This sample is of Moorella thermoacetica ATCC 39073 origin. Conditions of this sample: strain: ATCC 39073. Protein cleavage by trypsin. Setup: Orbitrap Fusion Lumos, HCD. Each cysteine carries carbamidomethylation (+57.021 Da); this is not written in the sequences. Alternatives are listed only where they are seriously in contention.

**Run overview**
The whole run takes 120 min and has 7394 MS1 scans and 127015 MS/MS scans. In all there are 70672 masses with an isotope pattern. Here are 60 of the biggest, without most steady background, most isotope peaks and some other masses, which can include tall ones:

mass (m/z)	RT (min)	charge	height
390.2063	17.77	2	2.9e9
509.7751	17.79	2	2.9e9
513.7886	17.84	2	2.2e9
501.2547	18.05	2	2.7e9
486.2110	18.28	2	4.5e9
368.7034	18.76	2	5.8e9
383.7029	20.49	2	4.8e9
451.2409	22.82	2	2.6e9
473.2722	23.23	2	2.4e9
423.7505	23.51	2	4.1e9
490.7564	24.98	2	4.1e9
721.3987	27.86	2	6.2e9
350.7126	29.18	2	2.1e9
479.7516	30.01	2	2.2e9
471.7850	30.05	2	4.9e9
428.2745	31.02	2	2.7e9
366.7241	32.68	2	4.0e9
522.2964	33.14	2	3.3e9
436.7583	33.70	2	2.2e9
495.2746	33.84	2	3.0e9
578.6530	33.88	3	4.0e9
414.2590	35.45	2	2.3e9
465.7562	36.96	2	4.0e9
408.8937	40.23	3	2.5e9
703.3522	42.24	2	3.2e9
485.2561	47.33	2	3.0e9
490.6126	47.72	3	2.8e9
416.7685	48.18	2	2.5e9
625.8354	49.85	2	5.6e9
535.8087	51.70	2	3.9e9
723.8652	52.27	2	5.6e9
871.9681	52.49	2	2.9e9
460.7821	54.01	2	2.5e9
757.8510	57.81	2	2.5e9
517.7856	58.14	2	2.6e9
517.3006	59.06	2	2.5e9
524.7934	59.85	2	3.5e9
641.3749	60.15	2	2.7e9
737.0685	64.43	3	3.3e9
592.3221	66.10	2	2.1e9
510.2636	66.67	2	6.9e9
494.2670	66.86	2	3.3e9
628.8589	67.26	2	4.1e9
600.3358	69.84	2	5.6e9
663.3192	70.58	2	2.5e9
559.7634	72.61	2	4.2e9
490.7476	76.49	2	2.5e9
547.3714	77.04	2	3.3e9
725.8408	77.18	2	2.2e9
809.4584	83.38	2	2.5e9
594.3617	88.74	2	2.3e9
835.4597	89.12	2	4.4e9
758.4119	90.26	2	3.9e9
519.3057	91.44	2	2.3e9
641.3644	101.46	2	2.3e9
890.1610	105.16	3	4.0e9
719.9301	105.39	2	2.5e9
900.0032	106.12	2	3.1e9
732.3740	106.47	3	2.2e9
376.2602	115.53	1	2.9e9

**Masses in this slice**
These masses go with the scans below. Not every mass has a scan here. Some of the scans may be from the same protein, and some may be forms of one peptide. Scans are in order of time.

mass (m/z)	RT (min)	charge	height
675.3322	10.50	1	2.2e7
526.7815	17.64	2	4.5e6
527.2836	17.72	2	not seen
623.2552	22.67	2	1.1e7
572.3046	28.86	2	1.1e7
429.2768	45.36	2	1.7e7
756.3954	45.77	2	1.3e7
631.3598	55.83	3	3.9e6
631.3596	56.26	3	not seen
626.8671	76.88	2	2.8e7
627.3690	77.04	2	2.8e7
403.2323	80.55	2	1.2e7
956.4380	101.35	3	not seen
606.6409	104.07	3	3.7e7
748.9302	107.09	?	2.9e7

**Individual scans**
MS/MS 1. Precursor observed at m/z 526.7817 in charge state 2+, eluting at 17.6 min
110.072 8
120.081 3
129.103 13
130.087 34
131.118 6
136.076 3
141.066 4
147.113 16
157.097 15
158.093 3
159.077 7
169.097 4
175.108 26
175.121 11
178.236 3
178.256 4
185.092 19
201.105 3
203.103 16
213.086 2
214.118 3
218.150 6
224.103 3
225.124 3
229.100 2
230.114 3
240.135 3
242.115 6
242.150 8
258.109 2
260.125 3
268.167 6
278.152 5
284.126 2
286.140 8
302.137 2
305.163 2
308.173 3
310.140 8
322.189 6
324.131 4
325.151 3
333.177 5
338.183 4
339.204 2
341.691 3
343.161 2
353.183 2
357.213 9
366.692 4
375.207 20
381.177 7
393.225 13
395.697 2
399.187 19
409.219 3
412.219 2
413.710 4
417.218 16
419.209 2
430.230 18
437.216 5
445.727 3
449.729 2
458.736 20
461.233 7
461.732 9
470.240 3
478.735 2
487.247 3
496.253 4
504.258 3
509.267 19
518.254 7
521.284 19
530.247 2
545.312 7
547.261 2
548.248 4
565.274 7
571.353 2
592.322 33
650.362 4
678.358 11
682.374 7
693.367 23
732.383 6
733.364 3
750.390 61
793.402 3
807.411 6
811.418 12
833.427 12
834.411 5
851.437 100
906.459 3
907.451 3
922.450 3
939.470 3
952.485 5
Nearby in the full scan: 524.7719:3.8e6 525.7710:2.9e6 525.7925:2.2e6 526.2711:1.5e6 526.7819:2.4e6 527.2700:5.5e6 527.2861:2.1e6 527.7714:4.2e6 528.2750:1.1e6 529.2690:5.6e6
Suggested sequence: IQEHGLPMK
Confidence: 0.99
Assigned peaks: 130.087 [y1-17], 375.207 [y3], 147.113 [y1], 129.103 [y1-18], 811.418 [y7], 678.358 [b6], 461.732 [y8-17^2+], 110.072 [immonium H], 242.150 [b2], 461.233 [y8-18^2+], 565.274 [b5], 682.374 [y6], 545.312 [y5], 268.167 [int. GLP], 333.177 [y6-17^2+], 278.152 [y2], 437.216 [int. EHGL], 548.248 [b5-17], 324.131 [int. EHG], 650.362 [a6], 793.402 [y7-18], 470.240 [y8^2+], 308.173 [int. HGL], 225.124 [b2-17], 922.450 [y8-17], 341.691 [y6^2+], 906.459 [b8], 939.470 [y8], 353.183 [b3-18], 547.261 [b5-18]
Further peaks fit a co-eluting peptide: TTTGTAQAFR [z=2] - 175.121 [y1], 203.103 [b2], 322.189 [y2], 393.225 [y3], 521.284 [y4], 592.322 [y5], 693.367 [y6], 750.390 [y7], 851.437 [y8], 952.485 [y9]

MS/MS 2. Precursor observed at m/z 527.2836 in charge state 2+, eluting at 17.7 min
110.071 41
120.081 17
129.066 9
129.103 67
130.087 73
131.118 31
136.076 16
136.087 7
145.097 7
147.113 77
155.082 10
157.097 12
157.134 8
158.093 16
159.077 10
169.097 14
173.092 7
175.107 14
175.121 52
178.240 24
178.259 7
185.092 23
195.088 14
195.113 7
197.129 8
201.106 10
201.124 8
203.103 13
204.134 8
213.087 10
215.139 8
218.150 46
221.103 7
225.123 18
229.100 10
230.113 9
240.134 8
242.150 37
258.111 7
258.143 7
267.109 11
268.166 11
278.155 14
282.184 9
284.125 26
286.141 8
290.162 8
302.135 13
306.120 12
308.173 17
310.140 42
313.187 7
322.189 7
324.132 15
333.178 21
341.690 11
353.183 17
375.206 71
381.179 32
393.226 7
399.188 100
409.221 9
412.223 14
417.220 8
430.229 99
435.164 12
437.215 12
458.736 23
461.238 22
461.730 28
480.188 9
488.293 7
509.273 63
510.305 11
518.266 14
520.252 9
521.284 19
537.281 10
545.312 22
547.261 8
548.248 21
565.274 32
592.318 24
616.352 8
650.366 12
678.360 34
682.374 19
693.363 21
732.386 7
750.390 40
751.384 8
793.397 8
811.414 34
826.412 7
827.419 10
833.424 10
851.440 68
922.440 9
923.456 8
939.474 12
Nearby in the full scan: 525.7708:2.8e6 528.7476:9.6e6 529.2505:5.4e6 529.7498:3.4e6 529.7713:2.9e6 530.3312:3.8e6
Suggested sequence: IQEHGLPMK with an M+1 precursor
Confidence: 0.99
Assigned peaks: 147.113 [y1], 130.087 [y1-17], 375.206 [y3], 129.103 [y1-18], 110.071 [immonium H], 242.150 [b2], 811.414 [y7], 678.360 [b6], 565.274 [b5], 461.730 [y8-17^2+], 461.238 [y8-18^2+], 545.312 [y5], 333.178 [y6-17^2+], 548.248 [b5-17], 682.374 [y6], 225.123 [b2-17], 308.173 [int. HGL], 353.183 [b3-18], 324.132 [int. EHG], 278.155 [y2], 518.266 [precursor-17^2+], 306.120 [int. EHG-18], 939.474 [y8], 650.366 [a6], 437.215 [int. EHGL], 268.166 [int. GLP], 341.690 [y6^2+], 537.281 [a5], 922.440 [y8-17], 793.397 [y7-18], 547.261 [b5-18], 488.293 [y4]

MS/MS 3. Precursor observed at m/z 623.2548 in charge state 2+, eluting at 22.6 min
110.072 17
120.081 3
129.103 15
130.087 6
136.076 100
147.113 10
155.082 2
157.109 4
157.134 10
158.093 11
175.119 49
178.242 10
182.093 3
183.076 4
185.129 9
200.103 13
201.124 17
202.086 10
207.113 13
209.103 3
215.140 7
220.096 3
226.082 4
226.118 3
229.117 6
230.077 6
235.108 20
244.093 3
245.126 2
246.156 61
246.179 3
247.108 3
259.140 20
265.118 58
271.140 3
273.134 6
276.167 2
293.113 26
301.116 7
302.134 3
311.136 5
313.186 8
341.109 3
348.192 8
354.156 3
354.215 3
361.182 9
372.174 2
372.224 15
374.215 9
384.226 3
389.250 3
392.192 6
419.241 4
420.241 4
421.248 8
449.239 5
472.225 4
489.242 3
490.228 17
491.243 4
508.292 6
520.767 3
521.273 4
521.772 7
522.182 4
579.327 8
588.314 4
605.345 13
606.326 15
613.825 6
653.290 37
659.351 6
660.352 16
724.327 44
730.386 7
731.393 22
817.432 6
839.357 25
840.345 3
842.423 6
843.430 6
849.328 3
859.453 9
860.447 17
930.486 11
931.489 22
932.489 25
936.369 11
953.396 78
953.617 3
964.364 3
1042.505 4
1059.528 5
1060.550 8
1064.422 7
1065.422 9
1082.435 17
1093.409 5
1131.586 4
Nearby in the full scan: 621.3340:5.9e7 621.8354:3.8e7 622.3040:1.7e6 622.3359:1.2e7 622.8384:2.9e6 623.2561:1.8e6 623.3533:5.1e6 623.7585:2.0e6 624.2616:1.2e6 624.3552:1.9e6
Suggested sequence: YENDAYEDAR
Confidence: 0.99
Assigned peaks: 136.076 [immonium Y], 953.396 [y8], 246.156 [y2], 265.118 [a2], 175.119 [y1], 724.327 [y6], 653.290 [y5], 293.113 [b2], 839.357 [y7], 235.108 [int. AY], 490.228 [y4], 1082.435 [y9], 207.113 [int. AY-28], 936.369 [y8-17], 158.093 [y1-17], 361.182 [y3], 1065.422 [y9-17], 1064.422 [y9-18], 301.116 [int. NDA], 230.077 [int. ND], 522.182 [b4], 157.109 [y1-18], 226.082 [int. EN-18], 354.156 [y6-17^2+], 244.093 [int. EN]

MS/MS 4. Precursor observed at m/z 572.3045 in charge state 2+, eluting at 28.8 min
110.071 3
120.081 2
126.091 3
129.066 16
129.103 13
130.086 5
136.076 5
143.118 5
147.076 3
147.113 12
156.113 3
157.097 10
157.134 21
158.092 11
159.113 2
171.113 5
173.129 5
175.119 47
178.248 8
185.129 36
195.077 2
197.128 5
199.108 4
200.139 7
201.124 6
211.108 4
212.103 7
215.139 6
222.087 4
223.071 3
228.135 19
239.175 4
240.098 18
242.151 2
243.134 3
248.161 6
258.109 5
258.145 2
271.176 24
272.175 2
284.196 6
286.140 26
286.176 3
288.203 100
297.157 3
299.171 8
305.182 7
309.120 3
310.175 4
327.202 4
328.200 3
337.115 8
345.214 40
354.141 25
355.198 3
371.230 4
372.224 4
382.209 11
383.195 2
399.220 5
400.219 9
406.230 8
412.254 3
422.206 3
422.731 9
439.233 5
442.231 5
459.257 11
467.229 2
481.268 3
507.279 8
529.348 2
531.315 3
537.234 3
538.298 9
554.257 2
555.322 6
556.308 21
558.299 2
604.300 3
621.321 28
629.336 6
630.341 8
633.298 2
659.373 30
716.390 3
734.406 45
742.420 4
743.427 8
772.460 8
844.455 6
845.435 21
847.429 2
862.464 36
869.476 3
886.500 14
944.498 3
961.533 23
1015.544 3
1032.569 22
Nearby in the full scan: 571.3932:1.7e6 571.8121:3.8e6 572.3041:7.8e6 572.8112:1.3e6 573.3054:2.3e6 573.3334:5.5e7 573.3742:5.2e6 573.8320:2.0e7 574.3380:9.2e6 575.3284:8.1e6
Suggested sequence: EQNLSLNPTK
Confidence: 0.99
Assigned peaks: 345.214 [y3], 659.373 [y6], 354.141 [b3-18], 240.098 [b2-18], 886.500 [y8], 129.103 [y1-18], 147.113 [y1], 459.257 [y4], 772.460 [y7], 248.161 [y2], 130.086 [y1-17], 258.109 [b2], 442.231 [y4-17], 327.202 [y3-18], 869.476 [y8-17], 467.229 [b4-18], 554.257 [b5-18]

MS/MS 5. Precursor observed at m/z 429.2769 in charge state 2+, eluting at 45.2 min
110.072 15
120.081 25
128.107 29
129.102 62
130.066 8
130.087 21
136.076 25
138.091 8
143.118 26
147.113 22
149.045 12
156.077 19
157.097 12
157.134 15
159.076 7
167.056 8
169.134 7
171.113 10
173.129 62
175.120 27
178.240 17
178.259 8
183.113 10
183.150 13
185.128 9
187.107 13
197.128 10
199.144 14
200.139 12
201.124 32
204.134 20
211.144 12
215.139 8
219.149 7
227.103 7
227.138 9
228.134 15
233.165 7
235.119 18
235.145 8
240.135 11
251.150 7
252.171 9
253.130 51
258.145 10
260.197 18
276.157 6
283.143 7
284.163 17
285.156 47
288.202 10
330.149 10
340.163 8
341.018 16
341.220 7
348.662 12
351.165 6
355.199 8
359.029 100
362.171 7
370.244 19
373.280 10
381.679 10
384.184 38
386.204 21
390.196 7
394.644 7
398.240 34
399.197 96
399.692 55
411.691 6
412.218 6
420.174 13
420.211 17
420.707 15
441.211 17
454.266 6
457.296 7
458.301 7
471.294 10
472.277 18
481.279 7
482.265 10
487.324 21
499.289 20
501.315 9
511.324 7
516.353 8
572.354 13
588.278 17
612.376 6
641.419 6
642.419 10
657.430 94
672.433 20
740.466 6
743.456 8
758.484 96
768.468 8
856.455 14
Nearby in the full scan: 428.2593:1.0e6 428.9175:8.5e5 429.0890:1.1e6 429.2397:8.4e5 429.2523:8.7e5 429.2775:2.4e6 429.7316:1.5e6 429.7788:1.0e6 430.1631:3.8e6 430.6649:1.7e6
Suggested sequence: VTGINILK
Confidence: 0.99
Assigned peaks: 758.484 [y7], 657.430 [y6], 129.102 [y1-18], 173.129 [a2], 285.156 [int. GIN], 398.240 [int. GINI], 201.124 [b2], 147.113 [y1], 487.324 [y4], 130.087 [y1-17], 386.204 [int. TGIN], 260.197 [y2], 240.135 [b3-18], 373.280 [y3], 258.145 [b3], 183.113 [b2-18], 341.220 [int. INI], 740.466 [y7-18]

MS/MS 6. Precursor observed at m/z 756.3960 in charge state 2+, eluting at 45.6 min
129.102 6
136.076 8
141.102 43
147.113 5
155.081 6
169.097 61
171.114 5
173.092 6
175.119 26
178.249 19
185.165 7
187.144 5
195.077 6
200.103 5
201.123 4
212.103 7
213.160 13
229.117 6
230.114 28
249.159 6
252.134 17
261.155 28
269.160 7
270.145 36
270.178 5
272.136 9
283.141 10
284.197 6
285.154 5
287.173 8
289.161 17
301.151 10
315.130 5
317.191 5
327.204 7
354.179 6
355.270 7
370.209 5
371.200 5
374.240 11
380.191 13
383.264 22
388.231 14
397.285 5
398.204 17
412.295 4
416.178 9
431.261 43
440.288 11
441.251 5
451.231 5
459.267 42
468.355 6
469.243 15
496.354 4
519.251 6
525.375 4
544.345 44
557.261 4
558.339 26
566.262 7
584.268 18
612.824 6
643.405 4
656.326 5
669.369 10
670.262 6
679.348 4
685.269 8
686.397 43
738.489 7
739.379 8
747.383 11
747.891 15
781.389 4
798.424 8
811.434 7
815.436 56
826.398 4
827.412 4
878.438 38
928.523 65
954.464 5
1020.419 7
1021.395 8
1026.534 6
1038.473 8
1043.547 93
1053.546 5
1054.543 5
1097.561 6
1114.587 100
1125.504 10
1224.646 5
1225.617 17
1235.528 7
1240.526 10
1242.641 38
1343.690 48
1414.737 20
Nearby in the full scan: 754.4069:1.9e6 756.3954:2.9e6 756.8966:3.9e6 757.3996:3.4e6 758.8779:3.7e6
Suggested sequence: PATQADLEQVAVNR
Confidence: 0.99
Assigned peaks: 1114.587 [y10], 1043.547 [y9], 928.523 [y8], 169.097 [b2], 815.436 [y7], 1343.690 [y12], 686.397 [y6], 141.102 [a2], 459.267 [y4], 1242.641 [y11], 270.145 [b3], 230.114 [int. TQ], 558.339 [y5], 175.119 [y1], 1414.737 [y13], 584.268 [b6], 1225.617 [y11-17], 252.134 [b3-18], 289.161 [y2], 398.204 [b4], 469.243 [b5], 747.891 [precursor-17^2+], 388.231 [y3], 380.191 [b4-18], 747.383 [precursor-18^2+], 669.369 [y6-17], 283.141 [int. ATQ-18], 301.151 [int. ATQ], 272.136 [y2-17], 416.178 [int. TQAD], 798.424 [y7-17], 566.262 [b6-18], 212.103 [int. TQ-18], 612.824 [y11-18^2+], 229.117 [int. DL], 1026.534 [y9-17], 173.092 [int. AT], 155.081 [int. AT-18], 1097.561 [y10-17], 200.103 [int. QA], 285.154 [int. AVN], 370.209 [a4], 1224.646 [y11-18], 954.464 [b9], 451.231 [b5-18], 371.200 [y3-17], 171.114 [int. VA], 315.130 [int. QAD], 201.123 [int. DL-28], 826.398 [b8], 679.348 [b7-18]

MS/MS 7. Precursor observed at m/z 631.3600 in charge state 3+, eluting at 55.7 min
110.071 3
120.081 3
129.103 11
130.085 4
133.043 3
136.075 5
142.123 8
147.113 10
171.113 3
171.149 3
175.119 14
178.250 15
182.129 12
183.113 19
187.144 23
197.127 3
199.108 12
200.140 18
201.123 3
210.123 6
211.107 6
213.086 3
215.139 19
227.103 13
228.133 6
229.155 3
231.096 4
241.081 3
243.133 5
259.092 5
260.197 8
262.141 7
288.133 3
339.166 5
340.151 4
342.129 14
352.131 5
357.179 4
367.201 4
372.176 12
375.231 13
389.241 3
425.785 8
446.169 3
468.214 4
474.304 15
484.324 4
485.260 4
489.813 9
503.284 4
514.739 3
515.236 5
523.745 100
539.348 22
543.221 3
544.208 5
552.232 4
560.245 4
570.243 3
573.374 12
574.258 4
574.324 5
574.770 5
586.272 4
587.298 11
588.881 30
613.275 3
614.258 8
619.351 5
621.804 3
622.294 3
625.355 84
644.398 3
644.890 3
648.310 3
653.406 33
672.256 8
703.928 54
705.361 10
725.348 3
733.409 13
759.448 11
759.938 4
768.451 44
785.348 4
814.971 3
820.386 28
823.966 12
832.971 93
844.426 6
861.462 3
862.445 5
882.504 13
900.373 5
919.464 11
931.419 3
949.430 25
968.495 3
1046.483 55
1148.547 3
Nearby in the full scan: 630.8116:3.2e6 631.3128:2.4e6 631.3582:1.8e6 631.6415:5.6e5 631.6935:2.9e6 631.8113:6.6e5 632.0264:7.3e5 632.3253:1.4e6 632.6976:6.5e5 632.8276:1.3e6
Suggested sequence: QVEETEVVQPLRPVLR
Confidence: 0.99
Assigned peaks: 832.971 [y14^2+], 625.355 [precursor-18^3+], 703.928 [y12^2+], 768.451 [y13^2+], 653.406 [y11^2+], 588.881 [y10^2+], 539.348 [y9^2+], 200.140 [a2], 175.119 [y1], 882.504 [y15^2+], 823.966 [y14-18^2+], 759.448 [y13-18^2+], 489.813 [y8^2+], 425.785 [y7^2+], 228.133 [b2], 210.123 [b2-18], 211.107 [b2-17], 259.092 [int. EE], 339.166 [b3-18], 340.151 [b3-17], 231.096 [int. ET], 484.324 [y4], 759.938 [y13-17^2+], 357.179 [b3], 213.086 [int. ET-18], 241.081 [int. EE-18], 570.243 [b5-17], 644.398 [y11-18^2+], 644.890 [y11-17^2+], 197.127 [int. PV]

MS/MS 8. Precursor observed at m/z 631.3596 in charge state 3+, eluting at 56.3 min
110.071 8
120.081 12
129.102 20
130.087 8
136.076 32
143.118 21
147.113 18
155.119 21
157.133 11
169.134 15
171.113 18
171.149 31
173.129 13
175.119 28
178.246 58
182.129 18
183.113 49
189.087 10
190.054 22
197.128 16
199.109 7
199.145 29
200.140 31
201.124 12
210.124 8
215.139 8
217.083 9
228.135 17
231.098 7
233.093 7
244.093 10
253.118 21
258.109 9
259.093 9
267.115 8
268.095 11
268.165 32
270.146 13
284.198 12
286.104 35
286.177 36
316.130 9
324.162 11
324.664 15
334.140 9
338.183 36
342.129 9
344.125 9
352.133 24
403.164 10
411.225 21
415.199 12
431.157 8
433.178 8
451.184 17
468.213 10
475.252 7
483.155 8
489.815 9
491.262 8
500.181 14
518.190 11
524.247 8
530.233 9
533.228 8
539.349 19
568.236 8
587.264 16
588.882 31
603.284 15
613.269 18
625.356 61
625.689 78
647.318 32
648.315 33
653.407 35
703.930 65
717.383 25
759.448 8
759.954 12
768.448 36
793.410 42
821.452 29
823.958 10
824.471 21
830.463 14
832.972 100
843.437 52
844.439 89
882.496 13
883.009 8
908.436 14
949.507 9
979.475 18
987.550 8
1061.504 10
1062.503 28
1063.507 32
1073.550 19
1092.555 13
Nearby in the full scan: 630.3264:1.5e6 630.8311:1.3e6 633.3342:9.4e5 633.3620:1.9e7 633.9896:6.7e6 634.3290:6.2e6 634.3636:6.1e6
Same precursor as scan 7. Recurring here: that scan's y8^2+, y9^2+, y10^2+, y11^2+, y12^2+, y13^2+, y14^2+ and y15^2+.
Suggested sequence: QVEETEVVQPLRPVLR
Confidence: 0.99
Assigned peaks: 832.972 [y14^2+], 625.689 [precursor-17^3+], 703.930 [y12^2+], 625.356 [precursor-18^3+], 768.448 [y13^2+], 653.407 [y11^2+], 200.140 [a2], 588.882 [y10^2+], 175.119 [y1], 539.349 [y9^2+], 228.135 [b2], 587.264 [b5], 882.496 [y15^2+], 759.954 [y13-18^2+ isotope], 823.958 [y14-18^2+], 468.213 [b4-18], 489.815 [y8^2+], 210.124 [b2-18], 759.448 [y13-18^2+]

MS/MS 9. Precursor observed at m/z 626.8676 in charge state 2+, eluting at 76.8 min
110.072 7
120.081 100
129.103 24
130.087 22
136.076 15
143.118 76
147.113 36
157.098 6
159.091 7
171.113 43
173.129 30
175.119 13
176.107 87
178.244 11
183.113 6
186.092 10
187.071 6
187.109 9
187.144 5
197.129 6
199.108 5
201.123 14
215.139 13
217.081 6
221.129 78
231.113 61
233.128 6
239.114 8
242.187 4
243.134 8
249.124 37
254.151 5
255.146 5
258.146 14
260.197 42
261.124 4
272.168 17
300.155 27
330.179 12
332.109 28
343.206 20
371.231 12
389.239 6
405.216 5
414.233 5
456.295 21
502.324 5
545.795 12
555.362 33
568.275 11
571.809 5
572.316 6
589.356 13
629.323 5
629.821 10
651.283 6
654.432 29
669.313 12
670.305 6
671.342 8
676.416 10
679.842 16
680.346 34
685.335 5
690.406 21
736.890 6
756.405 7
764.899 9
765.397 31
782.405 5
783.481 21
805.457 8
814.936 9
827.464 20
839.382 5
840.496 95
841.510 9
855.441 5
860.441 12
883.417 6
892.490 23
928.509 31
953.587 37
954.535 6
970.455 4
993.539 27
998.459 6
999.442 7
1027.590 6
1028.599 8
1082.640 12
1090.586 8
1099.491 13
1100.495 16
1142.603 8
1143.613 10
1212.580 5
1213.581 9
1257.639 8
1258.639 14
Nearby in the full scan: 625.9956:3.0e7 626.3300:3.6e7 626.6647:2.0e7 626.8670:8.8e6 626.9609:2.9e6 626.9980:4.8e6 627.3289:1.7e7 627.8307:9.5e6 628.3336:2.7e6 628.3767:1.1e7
Suggested sequence: GLELGEVVIAPR
Confidence: 0.99
Assigned peaks: 840.496 [y8], 143.118 [a2], 171.113 [b2], 953.587 [y9], 555.362 [y5], 654.432 [y6], 300.155 [b3], 783.481 [y7], 456.295 [y4], 343.206 [y3], 272.168 [y2], 175.119 [y1], 589.356 [y11-18^2+], 1082.640 [y10], 255.146 [y2-17]
Further peaks fit a co-eluting peptide: FTVGITDDVTHTSLEIK [z=3] - 147.113 [y1], 249.124 [b2], 260.197 [y2], 389.239 [y3], 405.216 [b4], 502.324 [y4], 690.406 [y6], 827.464 [y7], 928.509 [y8], 1142.603 [y10], 1257.639 [y11]

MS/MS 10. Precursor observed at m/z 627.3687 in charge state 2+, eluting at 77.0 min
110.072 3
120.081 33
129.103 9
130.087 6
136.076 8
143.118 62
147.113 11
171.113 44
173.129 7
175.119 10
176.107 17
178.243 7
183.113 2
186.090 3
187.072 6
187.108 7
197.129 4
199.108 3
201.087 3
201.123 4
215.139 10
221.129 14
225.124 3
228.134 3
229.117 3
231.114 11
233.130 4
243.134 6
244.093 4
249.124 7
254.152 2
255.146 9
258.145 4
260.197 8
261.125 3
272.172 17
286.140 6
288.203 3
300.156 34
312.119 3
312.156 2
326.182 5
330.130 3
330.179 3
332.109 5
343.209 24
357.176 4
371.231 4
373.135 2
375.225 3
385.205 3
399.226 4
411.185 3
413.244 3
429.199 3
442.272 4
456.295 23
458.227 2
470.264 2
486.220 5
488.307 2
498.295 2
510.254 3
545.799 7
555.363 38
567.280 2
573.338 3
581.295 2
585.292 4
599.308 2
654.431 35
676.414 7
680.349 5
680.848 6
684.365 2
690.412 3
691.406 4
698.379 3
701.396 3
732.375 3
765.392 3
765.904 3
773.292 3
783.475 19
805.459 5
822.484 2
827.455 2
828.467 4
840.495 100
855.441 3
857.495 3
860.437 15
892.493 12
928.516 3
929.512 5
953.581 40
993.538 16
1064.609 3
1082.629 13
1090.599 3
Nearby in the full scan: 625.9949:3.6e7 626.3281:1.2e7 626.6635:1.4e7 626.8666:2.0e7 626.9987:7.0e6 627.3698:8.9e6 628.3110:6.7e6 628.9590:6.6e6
Suggested sequence: GLELGEVVIAPR with an M+1 precursor
Confidence: 0.99
Assigned peaks: 840.495 [y8], 143.118 [a2], 171.113 [b2], 953.581 [y9], 555.363 [y5], 654.431 [y6], 300.156 [b3], 343.209 [y3], 456.295 [y4], 783.475 [y7], 272.172 [y2], 1082.629 [y10], 175.119 [y1], 215.139 [int. LE-28], 255.146 [y2-17], 243.134 [int. LE], 187.072 [int. GE], 286.140 [int. GEV], 326.182 [y3-17], 399.226 [int. LGEV], 225.124 [int. LE-18], 1064.609 [y10-18], 429.199 [int. ELGE], 698.379 [b7], 413.244 [b4], 822.484 [y8-18], 599.308 [b6], 470.264 [b5], 581.295 [b6-18]

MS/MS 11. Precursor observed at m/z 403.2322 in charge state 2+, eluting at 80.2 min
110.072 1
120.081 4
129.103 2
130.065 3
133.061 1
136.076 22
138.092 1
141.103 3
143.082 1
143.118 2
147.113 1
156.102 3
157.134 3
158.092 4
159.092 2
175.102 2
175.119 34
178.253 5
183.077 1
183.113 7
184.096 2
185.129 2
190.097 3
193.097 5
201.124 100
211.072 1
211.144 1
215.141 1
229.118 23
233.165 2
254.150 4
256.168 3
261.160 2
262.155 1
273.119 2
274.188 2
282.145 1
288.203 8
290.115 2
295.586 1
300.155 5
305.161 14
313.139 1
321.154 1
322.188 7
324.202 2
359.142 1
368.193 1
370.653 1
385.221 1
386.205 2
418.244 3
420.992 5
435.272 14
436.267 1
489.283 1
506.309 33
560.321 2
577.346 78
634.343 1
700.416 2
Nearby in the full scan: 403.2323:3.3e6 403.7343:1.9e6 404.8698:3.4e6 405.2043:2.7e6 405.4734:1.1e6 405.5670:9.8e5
Suggested sequence: DLAAIFR
Confidence: 0.98
Assigned peaks: 201.124 [a2], 577.346 [y5], 175.119 [y1], 506.309 [y4], 229.118 [b2], 305.161 [y2-17], 435.272 [y3], 322.188 [y2], 300.155 [b3], 158.092 [y1-17], 120.081 [immonium F], 256.168 [int. LAA], 418.244 [y3-17], 157.134 [int. LA-28], 261.160 [int. IF], 560.321 [y5-17], 233.165 [int. IF-28], 185.129 [int. LA], 143.082 [int. AA], 282.145 [b3-18], 489.283 [y4-17]

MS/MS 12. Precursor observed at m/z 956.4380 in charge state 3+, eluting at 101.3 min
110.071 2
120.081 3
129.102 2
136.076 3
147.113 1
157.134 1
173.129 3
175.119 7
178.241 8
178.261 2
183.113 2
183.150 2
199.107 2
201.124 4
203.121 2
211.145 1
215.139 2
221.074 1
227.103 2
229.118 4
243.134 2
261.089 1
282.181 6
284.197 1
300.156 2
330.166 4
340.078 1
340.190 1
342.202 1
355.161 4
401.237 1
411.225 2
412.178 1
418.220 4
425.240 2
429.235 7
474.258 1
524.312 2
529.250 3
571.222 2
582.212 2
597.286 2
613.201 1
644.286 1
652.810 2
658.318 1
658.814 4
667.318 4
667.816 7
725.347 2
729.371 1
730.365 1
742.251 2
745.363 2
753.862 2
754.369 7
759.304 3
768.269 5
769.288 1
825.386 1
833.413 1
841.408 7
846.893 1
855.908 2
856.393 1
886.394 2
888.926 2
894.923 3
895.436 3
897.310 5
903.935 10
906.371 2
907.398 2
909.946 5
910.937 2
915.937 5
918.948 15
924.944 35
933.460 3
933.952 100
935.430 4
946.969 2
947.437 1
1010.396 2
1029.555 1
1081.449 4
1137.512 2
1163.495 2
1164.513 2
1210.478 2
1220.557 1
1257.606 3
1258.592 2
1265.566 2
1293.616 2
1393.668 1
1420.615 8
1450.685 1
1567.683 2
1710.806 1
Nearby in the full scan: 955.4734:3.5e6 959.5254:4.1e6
Suggested sequence: VTVEIPEQGSMEFPLEAIEGECHEH
Confidence: 0.90
Assigned peaks: 1420.615 [y12], 429.235 [b4], 282.181 [b3-18], 897.310 [y7], 768.269 [y6], 201.124 [b2], 1081.449 [y9], 120.081 [immonium F], 173.129 [a2], 1210.478 [y10], 183.113 [b2-18], 582.212 [y4], 411.225 [b4-18], 1567.683 [y13], 1163.495 [y20^2+], 1010.396 [y8], 524.312 [b5-18], 110.071 [immonium H], 401.237 [a4]

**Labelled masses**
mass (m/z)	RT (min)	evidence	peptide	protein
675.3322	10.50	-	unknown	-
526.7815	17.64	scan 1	IQEHGLPMK	Signal peptidase II (Q2RMF6)
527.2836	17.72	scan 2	IQEHGLPMK with an M+1 precursor	Signal peptidase II (Q2RMF6)
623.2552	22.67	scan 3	YENDAYEDAR	Signal peptidase II (Q2RMF6)
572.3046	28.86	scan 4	EQNLSLNPTK	Signal peptidase II (Q2RMF6)
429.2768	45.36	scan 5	VTGINILK	Signal peptidase II (Q2RMF6)
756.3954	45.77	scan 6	PATQADLEQVAVNR	Signal peptidase II (Q2RMF6)
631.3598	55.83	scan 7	QVEETEVVQPLRPVLR	Signal peptidase II (Q2RMF6)
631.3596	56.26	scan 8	QVEETEVVQPLRPVLR	Signal peptidase II (Q2RMF6)
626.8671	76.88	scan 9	GLELGEVVIAPR	Signal peptidase II (Q2RMF6)
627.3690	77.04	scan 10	GLELGEVVIAPR with an M+1 precursor	Signal peptidase II (Q2RMF6)
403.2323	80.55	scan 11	DLAAIFR	Signal peptidase II (Q2RMF6)
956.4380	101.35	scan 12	VTVEIPEQGSMEFPLEAIEGECHEH	Signal peptidase II (Q2RMF6)
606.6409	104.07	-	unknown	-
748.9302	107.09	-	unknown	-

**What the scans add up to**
- Scans 1, 2, 3, 4, 5, 6, 7, 8, 9, 10, 11 and 12: 9 peptides of Signal peptidase II (Moth_0044, Q2RMF6). These scans cover residues 8-49, 63-71, 102-108, 154-163, 177-186, 205-212 and 215-239 of its 239 residues.